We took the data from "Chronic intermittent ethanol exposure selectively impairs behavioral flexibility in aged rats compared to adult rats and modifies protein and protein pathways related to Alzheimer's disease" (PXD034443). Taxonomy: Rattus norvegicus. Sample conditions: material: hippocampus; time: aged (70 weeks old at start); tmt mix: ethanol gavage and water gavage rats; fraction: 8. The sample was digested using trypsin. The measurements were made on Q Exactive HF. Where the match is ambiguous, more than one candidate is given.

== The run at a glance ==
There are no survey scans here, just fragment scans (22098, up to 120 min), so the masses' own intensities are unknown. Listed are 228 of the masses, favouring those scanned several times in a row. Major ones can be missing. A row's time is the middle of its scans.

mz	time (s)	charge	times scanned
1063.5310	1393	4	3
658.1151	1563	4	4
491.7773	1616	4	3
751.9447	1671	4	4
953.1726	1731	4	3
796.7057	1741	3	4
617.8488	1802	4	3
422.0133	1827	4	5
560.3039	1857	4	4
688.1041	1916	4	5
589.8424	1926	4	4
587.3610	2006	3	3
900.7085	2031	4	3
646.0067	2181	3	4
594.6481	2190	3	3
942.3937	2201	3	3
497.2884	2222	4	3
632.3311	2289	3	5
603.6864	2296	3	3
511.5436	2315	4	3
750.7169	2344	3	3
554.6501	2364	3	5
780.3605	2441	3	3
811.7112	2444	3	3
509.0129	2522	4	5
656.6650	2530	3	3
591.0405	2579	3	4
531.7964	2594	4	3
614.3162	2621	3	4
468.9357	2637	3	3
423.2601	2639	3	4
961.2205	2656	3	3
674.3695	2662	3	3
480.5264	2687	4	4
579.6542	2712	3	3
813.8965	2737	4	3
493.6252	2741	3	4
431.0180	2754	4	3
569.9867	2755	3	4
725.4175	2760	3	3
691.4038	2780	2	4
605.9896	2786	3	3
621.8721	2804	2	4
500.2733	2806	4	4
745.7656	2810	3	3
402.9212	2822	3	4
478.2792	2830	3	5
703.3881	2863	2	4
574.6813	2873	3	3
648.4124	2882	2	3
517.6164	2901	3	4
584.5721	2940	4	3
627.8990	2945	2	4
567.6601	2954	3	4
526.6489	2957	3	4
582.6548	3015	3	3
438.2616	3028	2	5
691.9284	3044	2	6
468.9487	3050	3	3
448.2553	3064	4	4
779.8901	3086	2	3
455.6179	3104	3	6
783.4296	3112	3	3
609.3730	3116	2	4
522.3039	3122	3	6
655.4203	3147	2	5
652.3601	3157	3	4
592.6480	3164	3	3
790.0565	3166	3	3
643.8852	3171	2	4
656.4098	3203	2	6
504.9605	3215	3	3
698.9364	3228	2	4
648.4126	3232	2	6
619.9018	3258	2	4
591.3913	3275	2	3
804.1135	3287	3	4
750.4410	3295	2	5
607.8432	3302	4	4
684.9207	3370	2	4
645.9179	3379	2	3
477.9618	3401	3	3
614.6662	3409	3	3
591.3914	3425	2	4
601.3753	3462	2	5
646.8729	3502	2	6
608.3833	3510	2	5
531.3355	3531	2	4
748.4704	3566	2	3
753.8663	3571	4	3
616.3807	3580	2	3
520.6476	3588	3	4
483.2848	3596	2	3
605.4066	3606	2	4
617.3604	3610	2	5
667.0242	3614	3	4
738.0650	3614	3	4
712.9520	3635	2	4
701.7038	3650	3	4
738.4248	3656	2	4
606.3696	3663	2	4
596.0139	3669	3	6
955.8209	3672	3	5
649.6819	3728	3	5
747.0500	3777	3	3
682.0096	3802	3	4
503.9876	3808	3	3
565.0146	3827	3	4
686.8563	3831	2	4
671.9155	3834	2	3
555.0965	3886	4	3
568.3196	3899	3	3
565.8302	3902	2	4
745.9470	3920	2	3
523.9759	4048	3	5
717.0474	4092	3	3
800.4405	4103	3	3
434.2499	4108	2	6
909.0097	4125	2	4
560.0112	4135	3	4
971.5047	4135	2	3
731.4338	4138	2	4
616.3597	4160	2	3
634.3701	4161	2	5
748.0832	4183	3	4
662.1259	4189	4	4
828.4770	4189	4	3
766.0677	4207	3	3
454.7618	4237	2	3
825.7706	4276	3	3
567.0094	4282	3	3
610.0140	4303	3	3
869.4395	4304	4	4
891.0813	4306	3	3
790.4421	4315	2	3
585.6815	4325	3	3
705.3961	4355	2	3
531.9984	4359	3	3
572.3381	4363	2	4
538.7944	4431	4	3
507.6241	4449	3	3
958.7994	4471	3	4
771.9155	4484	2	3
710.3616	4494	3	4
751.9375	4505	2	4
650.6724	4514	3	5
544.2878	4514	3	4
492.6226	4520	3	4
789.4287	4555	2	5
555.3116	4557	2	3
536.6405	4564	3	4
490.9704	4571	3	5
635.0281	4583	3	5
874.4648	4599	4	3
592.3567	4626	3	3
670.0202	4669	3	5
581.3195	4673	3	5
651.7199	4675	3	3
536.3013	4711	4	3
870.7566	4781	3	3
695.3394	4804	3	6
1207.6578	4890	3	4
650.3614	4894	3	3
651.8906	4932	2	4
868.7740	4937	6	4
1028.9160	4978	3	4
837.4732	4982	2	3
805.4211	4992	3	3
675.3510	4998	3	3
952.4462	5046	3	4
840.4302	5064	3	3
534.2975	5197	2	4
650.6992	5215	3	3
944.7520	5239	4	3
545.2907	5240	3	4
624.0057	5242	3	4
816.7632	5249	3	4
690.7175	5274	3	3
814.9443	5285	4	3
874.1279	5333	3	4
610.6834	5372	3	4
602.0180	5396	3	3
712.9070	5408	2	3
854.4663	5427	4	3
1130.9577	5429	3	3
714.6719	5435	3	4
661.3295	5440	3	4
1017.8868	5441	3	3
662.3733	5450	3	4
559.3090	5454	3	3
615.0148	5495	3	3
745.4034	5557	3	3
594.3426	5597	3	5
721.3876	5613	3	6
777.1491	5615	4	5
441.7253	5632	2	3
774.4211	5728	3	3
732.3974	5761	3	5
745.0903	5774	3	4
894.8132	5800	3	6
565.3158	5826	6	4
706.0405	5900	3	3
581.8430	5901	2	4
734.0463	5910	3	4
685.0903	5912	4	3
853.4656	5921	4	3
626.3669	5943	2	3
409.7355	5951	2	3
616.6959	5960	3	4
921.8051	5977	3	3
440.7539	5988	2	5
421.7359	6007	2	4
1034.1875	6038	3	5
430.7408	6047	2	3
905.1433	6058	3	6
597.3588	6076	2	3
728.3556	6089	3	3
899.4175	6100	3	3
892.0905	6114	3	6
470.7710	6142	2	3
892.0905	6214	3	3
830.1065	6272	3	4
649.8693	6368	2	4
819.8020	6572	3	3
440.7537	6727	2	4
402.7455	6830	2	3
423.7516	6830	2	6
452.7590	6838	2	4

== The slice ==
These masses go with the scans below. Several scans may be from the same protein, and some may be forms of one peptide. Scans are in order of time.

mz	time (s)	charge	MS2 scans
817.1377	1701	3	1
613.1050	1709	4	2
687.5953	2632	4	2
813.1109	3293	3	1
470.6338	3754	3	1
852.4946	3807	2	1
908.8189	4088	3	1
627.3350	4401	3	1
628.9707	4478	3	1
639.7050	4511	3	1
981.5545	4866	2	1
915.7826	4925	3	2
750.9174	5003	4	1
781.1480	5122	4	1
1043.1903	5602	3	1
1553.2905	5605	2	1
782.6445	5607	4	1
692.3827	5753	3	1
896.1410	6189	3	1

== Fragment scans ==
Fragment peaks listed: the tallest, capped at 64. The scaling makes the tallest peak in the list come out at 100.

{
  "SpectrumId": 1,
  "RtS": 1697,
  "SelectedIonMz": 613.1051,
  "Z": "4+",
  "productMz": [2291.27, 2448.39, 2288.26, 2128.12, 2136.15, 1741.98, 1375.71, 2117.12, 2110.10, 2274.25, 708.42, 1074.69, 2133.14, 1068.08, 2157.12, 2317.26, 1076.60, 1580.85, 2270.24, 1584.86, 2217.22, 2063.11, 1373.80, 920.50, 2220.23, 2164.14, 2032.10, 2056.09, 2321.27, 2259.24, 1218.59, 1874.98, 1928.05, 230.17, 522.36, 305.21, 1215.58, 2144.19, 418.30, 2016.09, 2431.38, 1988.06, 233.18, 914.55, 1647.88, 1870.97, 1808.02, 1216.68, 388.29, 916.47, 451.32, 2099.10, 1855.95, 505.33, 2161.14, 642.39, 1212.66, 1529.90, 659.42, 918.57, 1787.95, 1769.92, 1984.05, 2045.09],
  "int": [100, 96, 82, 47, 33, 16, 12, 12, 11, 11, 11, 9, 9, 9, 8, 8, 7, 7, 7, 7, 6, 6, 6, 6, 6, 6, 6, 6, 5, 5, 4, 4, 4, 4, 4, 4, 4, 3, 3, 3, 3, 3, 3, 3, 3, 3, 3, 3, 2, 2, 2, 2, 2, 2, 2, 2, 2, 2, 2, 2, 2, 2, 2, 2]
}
What each peak is:
  451.32 y1
  522.36 y2
  708.42 y4
  920.50 y6
  1076.60 y7
  1375.71 y10
  1808.02 y11
  2032.10 y13
  418.30 b1
  505.33 b2
  642.39 b3
  1074.69 b4
  1373.80 b7
  1529.90 b8
  1741.98 b10
  1928.05 b12
  305.21 intact tag
Proposed sequence: (+304.21)-LSHK(+304.21)PSDRPN(+0.98)GEAK(+304.21)
Reliability: 0.90
From: Metabotropic glutamate receptor 7 (Grm7, P35400)

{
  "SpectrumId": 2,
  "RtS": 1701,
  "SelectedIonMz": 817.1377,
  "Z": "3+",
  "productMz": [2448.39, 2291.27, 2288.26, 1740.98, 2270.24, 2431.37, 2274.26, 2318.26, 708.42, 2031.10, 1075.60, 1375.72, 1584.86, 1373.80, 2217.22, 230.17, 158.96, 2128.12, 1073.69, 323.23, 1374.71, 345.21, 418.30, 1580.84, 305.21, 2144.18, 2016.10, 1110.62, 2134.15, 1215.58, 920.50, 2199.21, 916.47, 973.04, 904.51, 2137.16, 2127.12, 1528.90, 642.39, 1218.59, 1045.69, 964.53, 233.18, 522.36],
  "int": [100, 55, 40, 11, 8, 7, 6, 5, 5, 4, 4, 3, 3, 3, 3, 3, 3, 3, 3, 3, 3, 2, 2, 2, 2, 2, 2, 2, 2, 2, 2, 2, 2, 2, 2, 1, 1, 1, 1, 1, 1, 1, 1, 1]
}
The same neutral mass as scan 1, in a different charge state and at about the same time. The peaks in common include that scan's b1, b3, b7, y2, y4, y6 and y10.
What each peak is:
  522.36 y2
  708.42 y4
  920.50 y6
  1375.72 y10
  904.51 y11(2+)
  973.04 y12(2+)
  418.30 b1
  642.39 b3
  1373.80 b7
  964.53 b12(2+)
  305.21 intact tag
Proposed sequence: (+304.21)-LSHK(+304.21)PSDRPN(+0.98)GEAK(+304.21)
Reliability: 0.90
From: Metabotropic glutamate receptor 7 (Grm7, P35400)

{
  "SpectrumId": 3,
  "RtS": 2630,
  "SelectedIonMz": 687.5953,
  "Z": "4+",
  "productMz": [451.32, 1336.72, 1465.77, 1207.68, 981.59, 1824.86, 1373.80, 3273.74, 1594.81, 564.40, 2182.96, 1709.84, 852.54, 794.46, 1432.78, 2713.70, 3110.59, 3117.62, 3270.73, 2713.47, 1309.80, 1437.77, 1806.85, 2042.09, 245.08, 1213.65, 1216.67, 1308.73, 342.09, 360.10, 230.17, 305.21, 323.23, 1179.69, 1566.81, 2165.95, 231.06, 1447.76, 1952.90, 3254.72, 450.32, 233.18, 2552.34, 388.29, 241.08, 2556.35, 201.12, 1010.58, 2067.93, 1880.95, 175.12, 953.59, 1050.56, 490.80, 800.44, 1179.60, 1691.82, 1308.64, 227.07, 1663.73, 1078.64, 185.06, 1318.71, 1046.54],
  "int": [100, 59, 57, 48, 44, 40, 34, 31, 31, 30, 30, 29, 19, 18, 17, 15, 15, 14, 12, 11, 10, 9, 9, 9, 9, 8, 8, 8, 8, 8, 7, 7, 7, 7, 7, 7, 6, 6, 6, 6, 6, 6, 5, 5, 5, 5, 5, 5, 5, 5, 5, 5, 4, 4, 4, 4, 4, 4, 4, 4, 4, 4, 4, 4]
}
What each peak is:
  451.32 y1
  564.40 y2
  794.46 y4
  852.54 b2
  981.59 b3
  1078.64 b4
  1207.68 b5
  1336.72 b6
  1465.77 b7
  1594.81 b8
  1709.84 b9
  1824.86 b10
  1318.71 b6-18
  1447.76 b7-18
  1691.82 b9-18
  1806.85 b10-18
  2165.95 b13-18
  953.59 a3
  1179.69 a5
  1308.73 a6
  1437.77 a7
  1566.81 a8
  227.07 DE-18 internal
  231.06 DD internal
  245.08 DE internal
  342.09 EDD-18 internal
  360.10 EDD internal
  305.21 intact tag
Proposed sequence: (+304.21)-K(+304.21)DEPEEEEDDEDDLK(+304.21)
Reliability: 0.99
From: non-specific serine/threonine protein kinase (Wnk2, A0A0G2KAS8)

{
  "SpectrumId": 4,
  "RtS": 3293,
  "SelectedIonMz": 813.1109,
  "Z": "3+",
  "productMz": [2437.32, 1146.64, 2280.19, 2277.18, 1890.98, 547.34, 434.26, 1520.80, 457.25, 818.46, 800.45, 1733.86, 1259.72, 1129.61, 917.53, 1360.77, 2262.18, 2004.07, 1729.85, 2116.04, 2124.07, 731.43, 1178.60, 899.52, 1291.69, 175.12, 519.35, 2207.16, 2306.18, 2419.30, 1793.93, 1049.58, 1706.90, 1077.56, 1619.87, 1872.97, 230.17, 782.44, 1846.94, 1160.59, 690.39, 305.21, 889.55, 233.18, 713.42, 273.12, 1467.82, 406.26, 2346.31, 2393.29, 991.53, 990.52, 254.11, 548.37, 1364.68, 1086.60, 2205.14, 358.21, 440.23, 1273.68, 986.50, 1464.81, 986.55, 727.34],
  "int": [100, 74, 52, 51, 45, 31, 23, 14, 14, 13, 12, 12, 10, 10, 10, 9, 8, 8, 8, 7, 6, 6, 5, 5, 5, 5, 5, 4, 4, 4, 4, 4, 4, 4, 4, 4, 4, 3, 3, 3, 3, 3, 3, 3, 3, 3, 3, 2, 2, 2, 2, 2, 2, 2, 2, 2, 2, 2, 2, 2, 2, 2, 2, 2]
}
What each peak is:
  175.12 y1
  457.25 y4
  889.55 y5
  1049.58 y6
  1146.64 y7
  1259.72 y8
  1360.77 y9
  1520.80 y10
  1619.87 y11
  1706.90 y12
  1793.93 y13
  1890.98 y14
  2004.07 y15
  434.26 b1
  547.34 b2
  731.43 b4
  818.46 b5
  917.53 b6
  1077.56 b7
  1178.60 b8
  1291.69 b9
  440.23 y4-17
  1129.61 y7-17
  1872.97 y14-18
  713.42 b4-18
  800.45 b5-18
  899.52 b6-18
  1160.59 b8-18
  1273.68 b9-18
  406.26 a1
  519.35 a2
  2437.32 parent
  690.39 PC(+57.02)K(+304.21) internal
  305.21 intact tag
Proposed sequence: (+304.21)-EIPSSVC(+57.02)TLPC(+57.02)K(+304.21)PGQR
Reliability: 0.99
From: Metabotropic glutamate receptor 7 (Grm7, P35400)

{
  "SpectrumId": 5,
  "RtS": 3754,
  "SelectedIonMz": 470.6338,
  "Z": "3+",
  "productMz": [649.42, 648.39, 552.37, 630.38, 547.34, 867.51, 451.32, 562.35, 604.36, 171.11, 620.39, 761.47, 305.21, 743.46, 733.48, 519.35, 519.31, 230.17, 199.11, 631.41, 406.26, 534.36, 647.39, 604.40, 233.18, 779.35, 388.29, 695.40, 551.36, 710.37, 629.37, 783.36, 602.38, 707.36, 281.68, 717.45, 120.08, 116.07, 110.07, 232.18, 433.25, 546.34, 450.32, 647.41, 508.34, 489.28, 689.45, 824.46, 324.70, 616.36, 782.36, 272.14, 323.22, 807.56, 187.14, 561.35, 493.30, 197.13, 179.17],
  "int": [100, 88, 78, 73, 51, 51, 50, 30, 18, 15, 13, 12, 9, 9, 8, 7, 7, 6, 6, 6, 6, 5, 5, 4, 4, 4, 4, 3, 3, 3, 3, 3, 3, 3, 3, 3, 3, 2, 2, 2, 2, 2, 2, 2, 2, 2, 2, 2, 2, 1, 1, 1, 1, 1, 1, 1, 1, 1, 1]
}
What each peak is:
  451.32 y1
  552.37 y2
  649.42 y3
  547.34 b2
  648.39 b3
  761.47 b4
  534.36 y2-18
  631.41 y3-18
  630.38 b3-18
  743.46 b4-18
  406.26 a1
  519.35 a2
  620.39 a3
  733.48 a4
  171.11 PT-28 internal
  199.11 PT internal
  305.21 intact tag
Proposed sequence: (+304.21)-ELTIPTK(+304.21)
Reliability: 0.98
From: Brefeldin A-inhibited guanine nucleotide-exchange protein 1 (Arfgef1, D4A631)

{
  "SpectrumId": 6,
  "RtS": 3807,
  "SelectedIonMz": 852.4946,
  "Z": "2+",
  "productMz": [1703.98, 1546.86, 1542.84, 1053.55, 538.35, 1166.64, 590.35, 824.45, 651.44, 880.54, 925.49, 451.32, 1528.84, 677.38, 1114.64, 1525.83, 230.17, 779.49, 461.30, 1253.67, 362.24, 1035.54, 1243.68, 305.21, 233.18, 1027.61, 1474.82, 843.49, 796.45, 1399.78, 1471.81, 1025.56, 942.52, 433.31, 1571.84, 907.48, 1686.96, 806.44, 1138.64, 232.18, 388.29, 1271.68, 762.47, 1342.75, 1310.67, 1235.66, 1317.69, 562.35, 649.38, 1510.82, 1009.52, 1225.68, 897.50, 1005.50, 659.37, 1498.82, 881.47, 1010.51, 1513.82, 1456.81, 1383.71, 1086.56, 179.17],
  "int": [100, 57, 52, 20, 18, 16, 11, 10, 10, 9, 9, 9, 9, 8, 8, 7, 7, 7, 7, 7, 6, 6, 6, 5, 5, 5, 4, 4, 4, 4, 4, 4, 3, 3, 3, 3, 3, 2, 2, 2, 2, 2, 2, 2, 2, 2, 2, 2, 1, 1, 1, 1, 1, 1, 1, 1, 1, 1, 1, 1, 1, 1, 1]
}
What each peak is:
  451.32 y1
  538.35 y2
  651.44 y3
  779.49 y4
  880.54 y5
  1027.61 y6
  1114.64 y7
  1243.68 y8
  1342.75 y9
  362.24 b1
  461.30 b2
  590.35 b3
  677.38 b4
  824.45 b5
  925.49 b6
  1053.55 b7
  1166.64 b8
  1253.67 b9
  762.47 y4-17
  1225.68 y8-18
  659.37 b4-18
  806.44 b5-18
  907.48 b6-18
  1035.54 b7-18
  1235.66 b9-18
  433.31 a2
  562.35 a3
  649.38 a4
  796.45 a5
  897.50 a6
  1025.56 a7
  1138.64 a8
  843.49 parent-18(2+)
  1703.98 parent
  305.21 intact tag
Proposed sequence: (+304.21)-GVESFTQISK(+304.21)
Reliability: 0.99
From: Metabotropic glutamate receptor 7 (Grm7, P35400)

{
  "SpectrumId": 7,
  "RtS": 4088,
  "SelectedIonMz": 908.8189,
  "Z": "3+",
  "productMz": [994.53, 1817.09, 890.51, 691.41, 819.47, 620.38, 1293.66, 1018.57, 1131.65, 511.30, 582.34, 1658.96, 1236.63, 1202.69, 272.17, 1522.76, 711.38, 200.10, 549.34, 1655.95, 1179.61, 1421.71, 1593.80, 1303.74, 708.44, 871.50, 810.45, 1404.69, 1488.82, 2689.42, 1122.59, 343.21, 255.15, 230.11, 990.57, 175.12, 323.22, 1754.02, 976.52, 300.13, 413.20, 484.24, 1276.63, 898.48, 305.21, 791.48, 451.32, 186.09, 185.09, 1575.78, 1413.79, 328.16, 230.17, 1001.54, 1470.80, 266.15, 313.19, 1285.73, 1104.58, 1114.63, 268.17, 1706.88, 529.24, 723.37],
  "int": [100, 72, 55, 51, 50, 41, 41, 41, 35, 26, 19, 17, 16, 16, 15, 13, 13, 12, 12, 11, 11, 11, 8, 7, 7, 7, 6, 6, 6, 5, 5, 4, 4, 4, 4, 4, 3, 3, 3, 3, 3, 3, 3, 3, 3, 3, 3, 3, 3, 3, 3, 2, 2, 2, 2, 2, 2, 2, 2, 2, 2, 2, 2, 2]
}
What each peak is:
  175.12 y1
  272.17 y2
  343.21 y3
  511.30 y5
  582.34 y6
  711.38 y7
  810.45 y8
  994.53 y10
  1122.59 y11
  1179.61 y12
  1236.63 y13
  1293.66 y14
  1421.71 y15
  1522.76 y16
  1593.80 y17
  1706.88 y18
  549.34 b2
  620.38 b3
  691.41 b4
  819.47 b5
  890.51 b6
  1018.57 b7
  1131.65 b8
  1202.69 b9
  1303.74 b10
  1488.82 b12
  255.15 y2-17
  976.52 y10-18
  1104.58 y11-18
  1276.63 y14-17
  1404.69 y15-17
  1575.78 y17-18
  1001.54 b7-17
  1114.63 b8-17
  1285.73 b10-18
  1413.79 b11-18
  1470.80 b12-18
  791.48 a5
  990.57 a7
  185.09 PS internal
  186.09 QG internal
  200.10 AQ internal
  230.11 TQ internal
  300.13 QGGG internal
  313.19 AQL internal
  328.16 QAQ internal
  413.20 PSVE internal
  484.24 PSVEA internal
  305.21 intact tag
Proposed sequence: (+304.21)-MLAAQAQLATQGGGQPSVEAPAAPR
Reliability: 0.99
From: Mitochondrial glutamate carrier 1 (Slc25a22, A0A0G2K5L2)

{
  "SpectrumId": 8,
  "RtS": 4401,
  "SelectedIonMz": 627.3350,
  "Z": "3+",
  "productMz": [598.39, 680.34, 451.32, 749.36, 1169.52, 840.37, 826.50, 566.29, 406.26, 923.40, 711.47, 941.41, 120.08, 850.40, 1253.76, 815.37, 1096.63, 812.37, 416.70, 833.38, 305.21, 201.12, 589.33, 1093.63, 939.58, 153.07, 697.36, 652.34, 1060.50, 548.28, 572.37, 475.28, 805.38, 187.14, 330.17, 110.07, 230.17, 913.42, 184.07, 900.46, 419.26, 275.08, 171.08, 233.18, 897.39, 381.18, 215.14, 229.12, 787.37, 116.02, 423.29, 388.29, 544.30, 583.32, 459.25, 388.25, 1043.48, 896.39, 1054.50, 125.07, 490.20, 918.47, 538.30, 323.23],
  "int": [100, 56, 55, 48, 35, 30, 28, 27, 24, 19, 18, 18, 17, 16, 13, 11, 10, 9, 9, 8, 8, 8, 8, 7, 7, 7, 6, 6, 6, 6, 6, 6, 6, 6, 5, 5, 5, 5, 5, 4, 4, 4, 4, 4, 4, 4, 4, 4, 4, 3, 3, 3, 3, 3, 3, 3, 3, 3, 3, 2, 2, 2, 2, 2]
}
What each peak is:
  451.32 y1
  598.39 y2
  711.47 y3
  826.50 y4
  939.58 y5
  406.26 b1
  566.29 b2
  680.34 b3
  840.37 b4
  941.41 b5
  1054.50 b6
  1169.52 b7
  548.28 b2-18
  923.40 b5-18
  538.30 a2
  652.34 a3
  812.37 a4
  913.42 a5
  187.14 TL-28 internal
  201.12 LD-28 internal
  215.14 TL internal
  229.12 LD internal
  275.08 C(+57.02)N internal
  330.17 TLD internal
  490.20 C(+57.02)TLD internal
  120.08 immonium F
  305.21 intact tag
Proposed sequence: (+304.21)-TC(+57.02)NC(+57.02)TLDIFK(+304.21)
Reliability: 0.99
From: Brefeldin A-inhibited guanine nucleotide-exchange protein 1 (Arfgef1, D4A631)

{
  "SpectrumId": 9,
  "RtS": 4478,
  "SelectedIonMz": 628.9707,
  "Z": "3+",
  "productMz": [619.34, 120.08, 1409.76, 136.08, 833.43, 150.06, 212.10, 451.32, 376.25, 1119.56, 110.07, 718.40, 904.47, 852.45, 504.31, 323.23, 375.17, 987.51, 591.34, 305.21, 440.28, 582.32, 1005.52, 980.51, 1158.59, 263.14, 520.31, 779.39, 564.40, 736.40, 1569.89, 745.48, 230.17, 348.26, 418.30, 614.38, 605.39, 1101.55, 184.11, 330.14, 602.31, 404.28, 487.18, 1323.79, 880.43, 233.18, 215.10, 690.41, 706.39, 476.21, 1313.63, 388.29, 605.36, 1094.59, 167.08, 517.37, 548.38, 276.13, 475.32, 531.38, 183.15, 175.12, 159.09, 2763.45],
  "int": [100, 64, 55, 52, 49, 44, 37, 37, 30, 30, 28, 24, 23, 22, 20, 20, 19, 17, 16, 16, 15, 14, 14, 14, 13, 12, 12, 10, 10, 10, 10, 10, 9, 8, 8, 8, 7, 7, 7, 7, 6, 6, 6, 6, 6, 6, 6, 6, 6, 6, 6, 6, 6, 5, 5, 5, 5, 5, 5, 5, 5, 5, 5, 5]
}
What each peak is:
  150.06 y1
  263.14 y2
  376.25 b1
  504.31 b2
  619.34 b3
  718.40 b4
  833.43 b5
  904.47 b6
  1005.52 b7
  1119.56 b8
  602.31 b3-17
  987.51 b7-18
  1101.55 b8-18
  1313.63 b10-17
  348.26 a1
  591.34 a3
  690.41 a4
  184.11 NP-28 internal
  212.10 NP internal
  215.10 DV internal
  375.17 PNY internal
  136.08 immonium Y
  305.21 intact tag
Proposed sequence: (+304.21)-AQDVDATNPNYEIM
Reliability: 0.99
From: Kinesin-like protein KIF2A (Kif2a, Q9WV63)

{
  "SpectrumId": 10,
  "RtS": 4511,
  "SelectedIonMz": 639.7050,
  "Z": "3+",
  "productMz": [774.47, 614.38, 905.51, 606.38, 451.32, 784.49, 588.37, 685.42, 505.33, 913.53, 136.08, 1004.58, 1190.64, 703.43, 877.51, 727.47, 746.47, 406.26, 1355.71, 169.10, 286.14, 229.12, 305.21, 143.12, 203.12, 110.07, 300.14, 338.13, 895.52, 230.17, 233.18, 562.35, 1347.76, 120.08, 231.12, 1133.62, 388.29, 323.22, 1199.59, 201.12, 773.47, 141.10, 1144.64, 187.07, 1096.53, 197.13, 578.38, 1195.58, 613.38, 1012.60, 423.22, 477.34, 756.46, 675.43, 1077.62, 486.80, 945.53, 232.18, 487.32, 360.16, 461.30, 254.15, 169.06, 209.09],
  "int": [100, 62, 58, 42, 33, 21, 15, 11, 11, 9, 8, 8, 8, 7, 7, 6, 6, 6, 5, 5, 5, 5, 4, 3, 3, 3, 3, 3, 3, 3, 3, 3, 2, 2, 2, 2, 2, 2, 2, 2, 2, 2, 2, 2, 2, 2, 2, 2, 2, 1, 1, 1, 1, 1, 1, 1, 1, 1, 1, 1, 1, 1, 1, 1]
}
What each peak is:
  451.32 y1
  614.38 y2
  727.47 y3
  784.49 y4
  913.53 y5
  1012.60 y6
  406.26 b1
  505.33 b2
  606.38 b3
  703.43 b4
  774.47 b5
  905.51 b6
  1004.58 b7
  1133.62 b8
  1190.64 b9
  895.52 y5-18
  487.32 b2-18
  588.37 b3-18
  685.42 b4-18
  756.46 b5-18
  477.34 a2
  578.38 a3
  675.43 a4
  746.47 a5
  877.51 a6
  141.10 PA-28 internal
  169.06 EG-18 internal
  169.10 PA internal
  187.07 EG internal
  201.12 VT internal
  203.12 MV-28 internal
  229.12 VE internal
  231.12 MV internal
  286.14 VEG internal
  300.14 PAM internal
  360.16 MVE internal
  136.08 immonium Y
  305.21 intact tag
Proposed sequence: (+304.21)-TVTPAMVEGIYK(+304.21)
Reliability: 0.99
From: Calmodulin regulated spectrin-associated protein family, member 3 (Camsap3, A0A8I6AHT4)

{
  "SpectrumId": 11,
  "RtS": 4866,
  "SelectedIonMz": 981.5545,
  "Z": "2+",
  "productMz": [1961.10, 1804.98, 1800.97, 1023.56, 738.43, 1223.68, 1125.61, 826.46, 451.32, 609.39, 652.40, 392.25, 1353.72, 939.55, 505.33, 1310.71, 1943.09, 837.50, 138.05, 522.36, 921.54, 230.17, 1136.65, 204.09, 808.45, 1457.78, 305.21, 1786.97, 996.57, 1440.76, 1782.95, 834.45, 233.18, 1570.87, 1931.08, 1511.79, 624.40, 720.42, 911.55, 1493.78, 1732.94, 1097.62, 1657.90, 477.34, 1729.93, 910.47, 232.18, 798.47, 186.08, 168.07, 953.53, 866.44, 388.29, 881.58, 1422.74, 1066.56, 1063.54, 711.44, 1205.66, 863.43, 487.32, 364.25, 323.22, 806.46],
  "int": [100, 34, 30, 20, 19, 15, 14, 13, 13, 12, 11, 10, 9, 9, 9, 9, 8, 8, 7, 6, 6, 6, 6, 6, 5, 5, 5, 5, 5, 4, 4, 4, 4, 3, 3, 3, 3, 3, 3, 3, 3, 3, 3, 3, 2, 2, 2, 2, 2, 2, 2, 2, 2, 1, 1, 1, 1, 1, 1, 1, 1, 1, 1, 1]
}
What each peak is:
  451.32 y1
  522.36 y2
  609.39 y3
  738.43 y4
  837.50 y5
  1023.56 y7
  1136.65 y8
  1223.68 y9
  1310.71 y10
  1457.78 y11
  1570.87 y12
  392.25 b1
  505.33 b2
  652.40 b3
  826.46 b5
  939.55 b6
  996.57 b7
  1125.61 b8
  1353.72 b10
  1440.76 b11
  1511.79 b12
  720.42 y4-18
  1205.66 y9-18
  487.32 b2-18
  808.45 b5-18
  921.54 b6-18
  1422.74 b11-18
  1493.78 b12-18
  364.25 a1
  477.34 a2
  624.40 a3
  798.47 a5
  911.55 a6
  1097.62 a8
  305.21 intact tag
Proposed sequence: (+304.21)-SLFSSIGEVESAK(+304.21)
Reliability: 0.99
From: ELAV-like protein 1 (Elavl1, B5DF91)

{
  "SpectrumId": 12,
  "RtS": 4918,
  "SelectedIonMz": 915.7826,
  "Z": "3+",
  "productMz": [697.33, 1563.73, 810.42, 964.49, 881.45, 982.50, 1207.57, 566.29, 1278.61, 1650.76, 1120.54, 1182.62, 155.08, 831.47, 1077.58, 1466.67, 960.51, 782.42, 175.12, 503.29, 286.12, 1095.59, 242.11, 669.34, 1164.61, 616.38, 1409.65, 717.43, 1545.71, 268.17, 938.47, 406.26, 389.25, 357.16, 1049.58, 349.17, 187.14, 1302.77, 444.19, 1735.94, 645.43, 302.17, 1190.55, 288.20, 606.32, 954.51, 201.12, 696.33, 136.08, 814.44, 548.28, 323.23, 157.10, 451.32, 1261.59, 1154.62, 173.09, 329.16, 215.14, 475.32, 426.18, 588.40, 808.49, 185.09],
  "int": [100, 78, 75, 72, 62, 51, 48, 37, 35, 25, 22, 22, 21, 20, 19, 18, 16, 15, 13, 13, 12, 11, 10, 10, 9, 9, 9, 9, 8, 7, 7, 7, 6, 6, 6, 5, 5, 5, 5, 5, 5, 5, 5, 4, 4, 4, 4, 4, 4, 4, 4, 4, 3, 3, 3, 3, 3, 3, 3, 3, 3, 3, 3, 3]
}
What each peak is:
  175.12 y1
  288.20 y2
  389.25 y3
  503.29 y4
  616.38 y5
  717.43 y6
  831.47 y7
  960.51 y8
  1120.54 y9
  1207.57 y10
  1278.61 y11
  1409.65 y12
  1466.67 y13
  1563.73 y14
  1650.76 y15
  406.26 b1
  566.29 b2
  697.33 b3
  810.42 b4
  881.45 b5
  982.50 b6
  1095.59 b7
  1182.62 b8
  814.44 y7-17
  1190.55 y10-17
  1261.59 y11-17
  696.33 y12-18(2+)
  1545.71 y14-18
  548.28 b2-18
  964.49 b6-18
  1077.58 b7-18
  1164.61 b8-18
  669.34 a3
  782.42 a4
  954.51 a6
  1154.62 a8
  155.08 PG internal
  157.10 SP-28 internal
  173.09 AT internal
  185.09 SP internal
  187.14 TI-28 internal
  201.12 IS internal
  215.14 TI internal
  242.11 SPG internal
  286.12 PGM internal
  302.17 TIS internal
  357.16 PGMA internal
  444.19 PGMAS internal
Proposed sequence: (+304.21)-TC(+57.02)MIATISPGMASC(+57.02)ENTLNTLR
Reliability: 0.99
From: Kinesin-like protein KIF2A (Kif2a, Q9WV63)

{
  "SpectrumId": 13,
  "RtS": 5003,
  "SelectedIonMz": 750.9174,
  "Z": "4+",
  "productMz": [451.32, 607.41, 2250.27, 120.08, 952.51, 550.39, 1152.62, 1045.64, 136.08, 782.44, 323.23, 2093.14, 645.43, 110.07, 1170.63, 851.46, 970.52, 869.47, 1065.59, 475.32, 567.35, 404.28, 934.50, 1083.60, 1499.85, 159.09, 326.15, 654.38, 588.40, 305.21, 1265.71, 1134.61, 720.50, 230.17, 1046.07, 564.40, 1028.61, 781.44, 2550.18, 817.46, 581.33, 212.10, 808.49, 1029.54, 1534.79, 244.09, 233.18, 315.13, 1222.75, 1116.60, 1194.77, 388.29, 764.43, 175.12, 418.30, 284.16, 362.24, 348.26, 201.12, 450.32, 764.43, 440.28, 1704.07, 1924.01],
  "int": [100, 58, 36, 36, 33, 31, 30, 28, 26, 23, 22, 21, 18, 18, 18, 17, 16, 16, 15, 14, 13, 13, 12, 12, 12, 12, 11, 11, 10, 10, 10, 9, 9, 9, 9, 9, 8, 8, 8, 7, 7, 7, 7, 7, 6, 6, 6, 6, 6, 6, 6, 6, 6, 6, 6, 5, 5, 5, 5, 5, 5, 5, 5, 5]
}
What each peak is:
  451.32 y1
  550.39 y2
  607.41 y3
  720.50 y4
  1045.64 y7
  404.28 b1
  567.35 b2
  654.38 b3
  782.44 b4
  869.47 b5
  970.52 b6
  1083.60 b7
  1170.63 b8
  1028.61 y7-17
  764.43 b4-18
  851.46 b5-18
  952.51 b6-18
  1065.59 b7-18
  1152.62 b8-18
  1265.71 b9-18
  201.12 LS internal
  212.10 PN internal
  244.09 NE internal
  315.13 ANE internal
  326.15 PNN internal
  136.08 immonium Y
  305.21 intact tag
Proposed sequence: (+304.21)-VYSQSTLSLSTVANEAPNNLGVK(+304.21)
Reliability: 0.99
From: Calmodulin regulated spectrin-associated protein family, member 3 (Camsap3, A0A8I6AHT4)

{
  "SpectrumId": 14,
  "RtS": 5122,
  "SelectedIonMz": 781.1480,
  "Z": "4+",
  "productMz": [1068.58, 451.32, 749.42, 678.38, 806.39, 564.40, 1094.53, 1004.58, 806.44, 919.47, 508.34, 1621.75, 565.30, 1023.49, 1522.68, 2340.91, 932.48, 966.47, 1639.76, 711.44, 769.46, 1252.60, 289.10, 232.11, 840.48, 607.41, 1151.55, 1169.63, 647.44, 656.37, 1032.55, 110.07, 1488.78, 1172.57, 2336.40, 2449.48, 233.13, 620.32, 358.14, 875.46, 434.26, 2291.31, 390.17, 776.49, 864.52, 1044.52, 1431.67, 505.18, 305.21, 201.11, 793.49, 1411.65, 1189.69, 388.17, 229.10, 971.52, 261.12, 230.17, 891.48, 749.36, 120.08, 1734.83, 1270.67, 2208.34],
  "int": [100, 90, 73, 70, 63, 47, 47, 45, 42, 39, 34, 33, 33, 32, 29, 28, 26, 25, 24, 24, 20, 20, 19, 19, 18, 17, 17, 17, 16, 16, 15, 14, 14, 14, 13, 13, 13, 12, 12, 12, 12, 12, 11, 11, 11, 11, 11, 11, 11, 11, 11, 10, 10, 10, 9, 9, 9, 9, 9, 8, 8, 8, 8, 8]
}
What each peak is:
  451.32 y1
  564.40 y2
  711.44 y3
  840.48 y4
  971.52 y5
  1068.58 y6
  1169.63 y7
  1270.67 y8
  434.26 b1
  565.30 b2
  678.38 b3
  749.42 b4
  806.44 b5
  966.47 b6
  1023.49 b7
  1094.53 b8
  1151.55 b9
  1252.60 b10
  1639.76 b13
  647.44 y3-64
  776.49 y4-64
  1004.58 y6-64
  1522.68 b12-18
  1621.75 b13-18
  1734.83 b14-18
  201.11 PM-28 internal
  229.10 PM internal
  289.10 C(+57.02)Q internal
  358.14 PME internal
  388.17 C(+57.02)QV internal
  505.18 PMEM(+15.99) internal
  305.21 intact tag
Proposed sequence: (+304.21)-EMLAGC(+57.02)GAGTC(+57.02)QVIVTTPMEM(+15.99)LK(+304.21)
Reliability: 0.99
From: Mitochondrial glutamate carrier 1 (Slc25a22, A0A0G2K5L2)

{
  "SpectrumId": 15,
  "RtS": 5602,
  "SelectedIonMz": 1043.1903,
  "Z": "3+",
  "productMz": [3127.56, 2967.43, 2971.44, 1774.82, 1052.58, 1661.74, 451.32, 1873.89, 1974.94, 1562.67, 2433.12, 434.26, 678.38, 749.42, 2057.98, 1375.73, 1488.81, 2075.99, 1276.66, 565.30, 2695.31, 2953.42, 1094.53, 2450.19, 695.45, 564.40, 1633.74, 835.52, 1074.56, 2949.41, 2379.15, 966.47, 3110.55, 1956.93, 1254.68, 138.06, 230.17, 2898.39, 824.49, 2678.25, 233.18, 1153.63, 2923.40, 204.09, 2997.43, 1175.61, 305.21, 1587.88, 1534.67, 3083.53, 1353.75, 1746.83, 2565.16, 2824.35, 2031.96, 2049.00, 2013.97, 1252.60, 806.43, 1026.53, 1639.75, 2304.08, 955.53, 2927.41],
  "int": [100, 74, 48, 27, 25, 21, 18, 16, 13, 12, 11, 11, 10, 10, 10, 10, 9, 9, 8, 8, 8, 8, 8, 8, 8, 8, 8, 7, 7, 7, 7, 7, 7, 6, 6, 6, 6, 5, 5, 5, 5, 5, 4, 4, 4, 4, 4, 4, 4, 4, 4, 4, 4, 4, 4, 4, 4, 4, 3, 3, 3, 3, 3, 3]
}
What each peak is: no ion series assigned
Proposed sequence: no reliable match

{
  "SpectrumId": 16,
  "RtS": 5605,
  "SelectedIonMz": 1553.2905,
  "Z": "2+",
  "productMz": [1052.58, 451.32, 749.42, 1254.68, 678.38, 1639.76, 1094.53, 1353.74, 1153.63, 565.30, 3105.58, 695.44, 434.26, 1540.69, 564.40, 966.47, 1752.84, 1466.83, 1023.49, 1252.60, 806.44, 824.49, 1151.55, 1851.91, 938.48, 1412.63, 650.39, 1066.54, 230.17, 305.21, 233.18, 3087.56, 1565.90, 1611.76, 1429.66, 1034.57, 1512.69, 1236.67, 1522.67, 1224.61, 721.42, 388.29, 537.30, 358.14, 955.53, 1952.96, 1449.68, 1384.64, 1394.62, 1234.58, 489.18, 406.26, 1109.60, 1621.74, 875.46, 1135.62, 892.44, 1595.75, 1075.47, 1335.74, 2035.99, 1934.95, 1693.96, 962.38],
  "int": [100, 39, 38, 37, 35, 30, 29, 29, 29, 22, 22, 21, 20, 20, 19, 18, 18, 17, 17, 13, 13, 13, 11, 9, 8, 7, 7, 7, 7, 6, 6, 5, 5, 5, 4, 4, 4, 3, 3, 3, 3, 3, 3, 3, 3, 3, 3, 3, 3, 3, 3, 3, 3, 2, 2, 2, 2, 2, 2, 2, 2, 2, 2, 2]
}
Relative to scan 14, the neutral mass is about 16.00 Da lighter. The peaks in common include that scan's b6, b7, b8, b9, b10, b13, y1 and y2. Shifted by that mass: scan 14's y3 to 695.44, y4 to 824.49, y5 to 955.53, y6 to 1052.58, y7 to 1153.63.
What each peak is:
  451.32 y1
  564.40 y2
  695.44 y3
  824.49 y4
  955.53 y5
  1052.58 y6
  1153.63 y7
  1254.68 y8
  1353.74 y9
  1466.83 y10
  1565.90 y11
  1693.96 y12
  434.26 b1
  565.30 b2
  678.38 b3
  749.42 b4
  806.44 b5
  966.47 b6
  1023.49 b7
  1094.53 b8
  1151.55 b9
  1252.60 b10
  1412.63 b11
  1540.69 b12
  1639.76 b13
  1752.84 b14
  1851.91 b15
  1952.96 b16
  1034.57 y6-18
  1135.62 y7-18
  1236.67 y8-18
  1335.74 y9-18
  1234.58 b10-18
  1394.62 b11-18
  1522.67 b12-18
  1621.74 b13-18
  1934.95 b16-18
  2035.99 b17-18
  406.26 a1
  537.30 a2
  650.39 a3
  721.42 a4
  938.48 a6
  1066.54 a8
  1224.61 a10
  1384.64 a11
  1512.69 a12
  1611.76 a13
  3105.58 parent
  358.14 PME internal
  489.18 PMEM internal
  305.21 intact tag
Proposed sequence: (+304.21)-EMLAGC(+57.02)GAGTC(+57.02)QVIVTTPMEMLK(+304.21)
Reliability: 0.99
From: Mitochondrial glutamate carrier 1 (Slc25a22, A0A0G2K5L2)

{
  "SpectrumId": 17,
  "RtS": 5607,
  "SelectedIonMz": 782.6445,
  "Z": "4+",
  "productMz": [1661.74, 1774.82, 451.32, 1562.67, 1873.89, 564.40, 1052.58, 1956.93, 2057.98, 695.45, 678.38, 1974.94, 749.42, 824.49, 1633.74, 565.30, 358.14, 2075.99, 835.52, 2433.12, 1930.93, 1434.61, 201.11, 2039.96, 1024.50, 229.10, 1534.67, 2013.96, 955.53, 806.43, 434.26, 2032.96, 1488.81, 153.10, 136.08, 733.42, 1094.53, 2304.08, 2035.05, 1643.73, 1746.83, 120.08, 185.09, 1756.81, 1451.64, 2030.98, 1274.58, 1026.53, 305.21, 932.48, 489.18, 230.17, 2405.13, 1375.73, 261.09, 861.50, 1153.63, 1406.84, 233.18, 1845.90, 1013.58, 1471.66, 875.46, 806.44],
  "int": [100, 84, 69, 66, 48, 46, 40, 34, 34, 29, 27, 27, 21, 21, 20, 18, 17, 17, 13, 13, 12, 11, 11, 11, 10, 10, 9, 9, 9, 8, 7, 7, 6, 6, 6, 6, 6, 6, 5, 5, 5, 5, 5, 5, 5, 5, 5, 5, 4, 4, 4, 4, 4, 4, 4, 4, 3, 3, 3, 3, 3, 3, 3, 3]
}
What each peak is: no ion series assigned
Proposed sequence: none found

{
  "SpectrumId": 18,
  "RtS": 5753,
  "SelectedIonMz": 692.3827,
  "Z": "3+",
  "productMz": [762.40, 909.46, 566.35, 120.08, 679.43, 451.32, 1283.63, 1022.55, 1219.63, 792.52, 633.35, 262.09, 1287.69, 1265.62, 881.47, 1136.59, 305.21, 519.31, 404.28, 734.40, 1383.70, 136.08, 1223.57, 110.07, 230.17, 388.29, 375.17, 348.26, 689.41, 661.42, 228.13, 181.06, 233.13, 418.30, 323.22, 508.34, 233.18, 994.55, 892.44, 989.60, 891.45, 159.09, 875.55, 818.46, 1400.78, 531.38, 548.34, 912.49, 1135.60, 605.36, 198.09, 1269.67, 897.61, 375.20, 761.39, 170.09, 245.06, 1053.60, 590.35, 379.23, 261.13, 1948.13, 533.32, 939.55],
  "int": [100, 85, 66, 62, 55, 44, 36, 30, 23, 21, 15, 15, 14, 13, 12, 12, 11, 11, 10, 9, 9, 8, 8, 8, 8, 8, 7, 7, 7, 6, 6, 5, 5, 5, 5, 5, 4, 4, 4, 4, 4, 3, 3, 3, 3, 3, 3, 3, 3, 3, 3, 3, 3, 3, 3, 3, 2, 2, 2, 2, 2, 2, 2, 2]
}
What each peak is:
  451.32 y1
  566.35 y2
  679.43 y3
  792.52 y4
  939.55 y5
  1053.60 y6
  404.28 b1
  519.31 b2
  633.35 b3
  762.40 b4
  909.46 b5
  1022.55 b6
  1136.59 b7
  1283.63 b8
  548.34 y2-18
  661.42 y3-18
  875.55 y5-64
  989.60 y6-64
  891.45 b5-18
  892.44 b5-17
  1219.63 b8-64
  1265.62 b8-18
  605.36 a3
  734.40 a4
  881.47 a5
  994.55 a6
  228.13 LN internal
  233.13 M(+15.99)L-28 internal
  261.13 M(+15.99)L internal
  262.09 NM(+15.99) internal
  375.17 LNM(+15.99) internal
  375.20 FLN internal
  120.08 immonium F
  305.21 intact tag
Proposed sequence: (+304.21)-VDNEFLNM(+15.99)LLDK(+304.21)
Reliability: 0.99
From: Splicing factor, arginine/serine-rich 14 (Predicted) (Sugp2, A6KA71)

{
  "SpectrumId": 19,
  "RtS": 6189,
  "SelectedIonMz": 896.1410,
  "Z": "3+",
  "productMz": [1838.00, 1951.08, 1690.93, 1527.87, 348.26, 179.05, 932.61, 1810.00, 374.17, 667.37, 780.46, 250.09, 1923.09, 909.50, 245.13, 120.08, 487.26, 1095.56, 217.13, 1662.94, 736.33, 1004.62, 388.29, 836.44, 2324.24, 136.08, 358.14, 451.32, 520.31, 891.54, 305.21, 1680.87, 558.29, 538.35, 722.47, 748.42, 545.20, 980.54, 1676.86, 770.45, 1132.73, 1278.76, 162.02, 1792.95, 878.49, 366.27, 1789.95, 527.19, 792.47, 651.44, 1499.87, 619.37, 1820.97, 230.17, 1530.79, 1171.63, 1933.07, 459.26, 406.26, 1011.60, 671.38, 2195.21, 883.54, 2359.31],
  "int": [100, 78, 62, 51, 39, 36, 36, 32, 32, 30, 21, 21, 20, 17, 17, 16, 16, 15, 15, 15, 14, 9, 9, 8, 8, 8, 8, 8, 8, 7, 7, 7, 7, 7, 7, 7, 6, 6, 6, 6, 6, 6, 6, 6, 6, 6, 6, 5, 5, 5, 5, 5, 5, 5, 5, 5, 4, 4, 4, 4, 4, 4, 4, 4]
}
What each peak is:
  179.05 y1
  250.09 y2
  736.33 y6
  406.26 b1
  520.31 b2
  667.37 b3
  780.46 b4
  909.50 b5
  980.54 b6
  1095.56 b7
  1527.87 b8
  1690.93 b9
  1838.00 b10
  1951.08 b11
  2195.21 b13
  2324.24 b14
  1820.97 b10-17
  1933.07 b11-18
  1499.87 a8
  1662.94 a9
  1810.00 a10
  1923.09 a11
  217.13 PF-28 internal
  245.13 PF internal
  374.17 PFE internal
  487.26 LPFE internal
  558.29 PFELA internal
  619.37 ADK(+304.21) internal
  748.42 EADK(+304.21) internal
  120.08 immonium F
  136.08 immonium Y
  305.21 intact tag
Proposed sequence: (+304.21)-TNFIEADK(+304.21)YFLPFELAC(+57.02)
Reliability: 0.99
From: Brefeldin A-inhibited guanine nucleotide-exchange protein 1 (Arfgef1, D4A631)

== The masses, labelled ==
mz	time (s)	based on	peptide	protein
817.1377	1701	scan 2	(+304.21)-LSHK(+304.21)PSDRPN(+0.98)GEAK(+304.21)	Grm7
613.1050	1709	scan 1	(+304.21)-LSHK(+304.21)PSDRPN(+0.98)GEAK(+304.21)	Grm7
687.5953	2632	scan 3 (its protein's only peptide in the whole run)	(+304.21)-K(+304.21)DEPEEEEDDEDDLK(+304.21)	Wnk2 (rests on one peptide)
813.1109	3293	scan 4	(+304.21)-EIPSSVC(+57.02)TLPC(+57.02)K(+304.21)PGQR	Grm7
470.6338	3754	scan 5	(+304.21)-ELTIPTK(+304.21)	Arfgef1
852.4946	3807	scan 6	(+304.21)-GVESFTQISK(+304.21)	Grm7
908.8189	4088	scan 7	(+304.21)-MLAAQAQLATQGGGQPSVEAPAAPR	Slc25a22
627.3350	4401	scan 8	(+304.21)-TC(+57.02)NC(+57.02)TLDIFK(+304.21)	Arfgef1
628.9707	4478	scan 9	(+304.21)-AQDVDATNPNYEIM	Kif2a
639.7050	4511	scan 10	(+304.21)-TVTPAMVEGIYK(+304.21)	Camsap3
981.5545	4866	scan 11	(+304.21)-SLFSSIGEVESAK(+304.21)	Elavl1
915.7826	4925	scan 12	(+304.21)-TC(+57.02)MIATISPGMASC(+57.02)ENTLNTLR	Kif2a
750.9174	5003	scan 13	(+304.21)-VYSQSTLSLSTVANEAPNNLGVK(+304.21)	Camsap3
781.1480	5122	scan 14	(+304.21)-EMLAGC(+57.02)GAGTC(+57.02)QVIVTTPMEM(+15.99)LK(+304.21)	Slc25a22
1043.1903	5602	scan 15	unassigned	-
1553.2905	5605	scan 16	(+304.21)-EMLAGC(+57.02)GAGTC(+57.02)QVIVTTPMEMLK(+304.21)	Slc25a22
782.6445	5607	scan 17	unassigned	-
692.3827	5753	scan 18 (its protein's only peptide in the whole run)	(+304.21)-VDNEFLNM(+15.99)LLDK(+304.21)	Sugp2 (rests on one peptide)
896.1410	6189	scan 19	(+304.21)-TNFIEADK(+304.21)YFLPFELAC(+57.02)	Arfgef1

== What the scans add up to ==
- Scans 1, 2, 4 and 6: 3 peptides of Metabotropic glutamate receptor 7 (Grm7, P35400). These scans cover residues 234-243, 517-532 and 876-889 of its 915 residues.
- Scans 5, 8 and 19: 3 peptides of Brefeldin A-inhibited guanine nucleotide-exchange protein 1 (Arfgef1, D4A631). These scans cover residues 72-88, 886-892 and 1520-1529 of its 1846 residues.
- Scans 7, 14 and 16: 2 peptides of Mitochondrial glutamate carrier 1 (Slc25a22, A0A0G2K5L2). These scans cover residues 106-128 and 143-167 of its 323 residues.
- Scans 9 and 12: 2 peptides of Kinesin-like protein KIF2A (Kif2a, Q9WV63). These scans cover residues 184-197 and 523-544 of its 705 residues.
- Scans 10 and 13: 2 peptides of Calmodulin regulated spectrin-associated protein family, member 3 (Camsap3, A0A8I6AHT4). These scans cover residues 1076-1098 and 1224-1235 of its 1281 residues.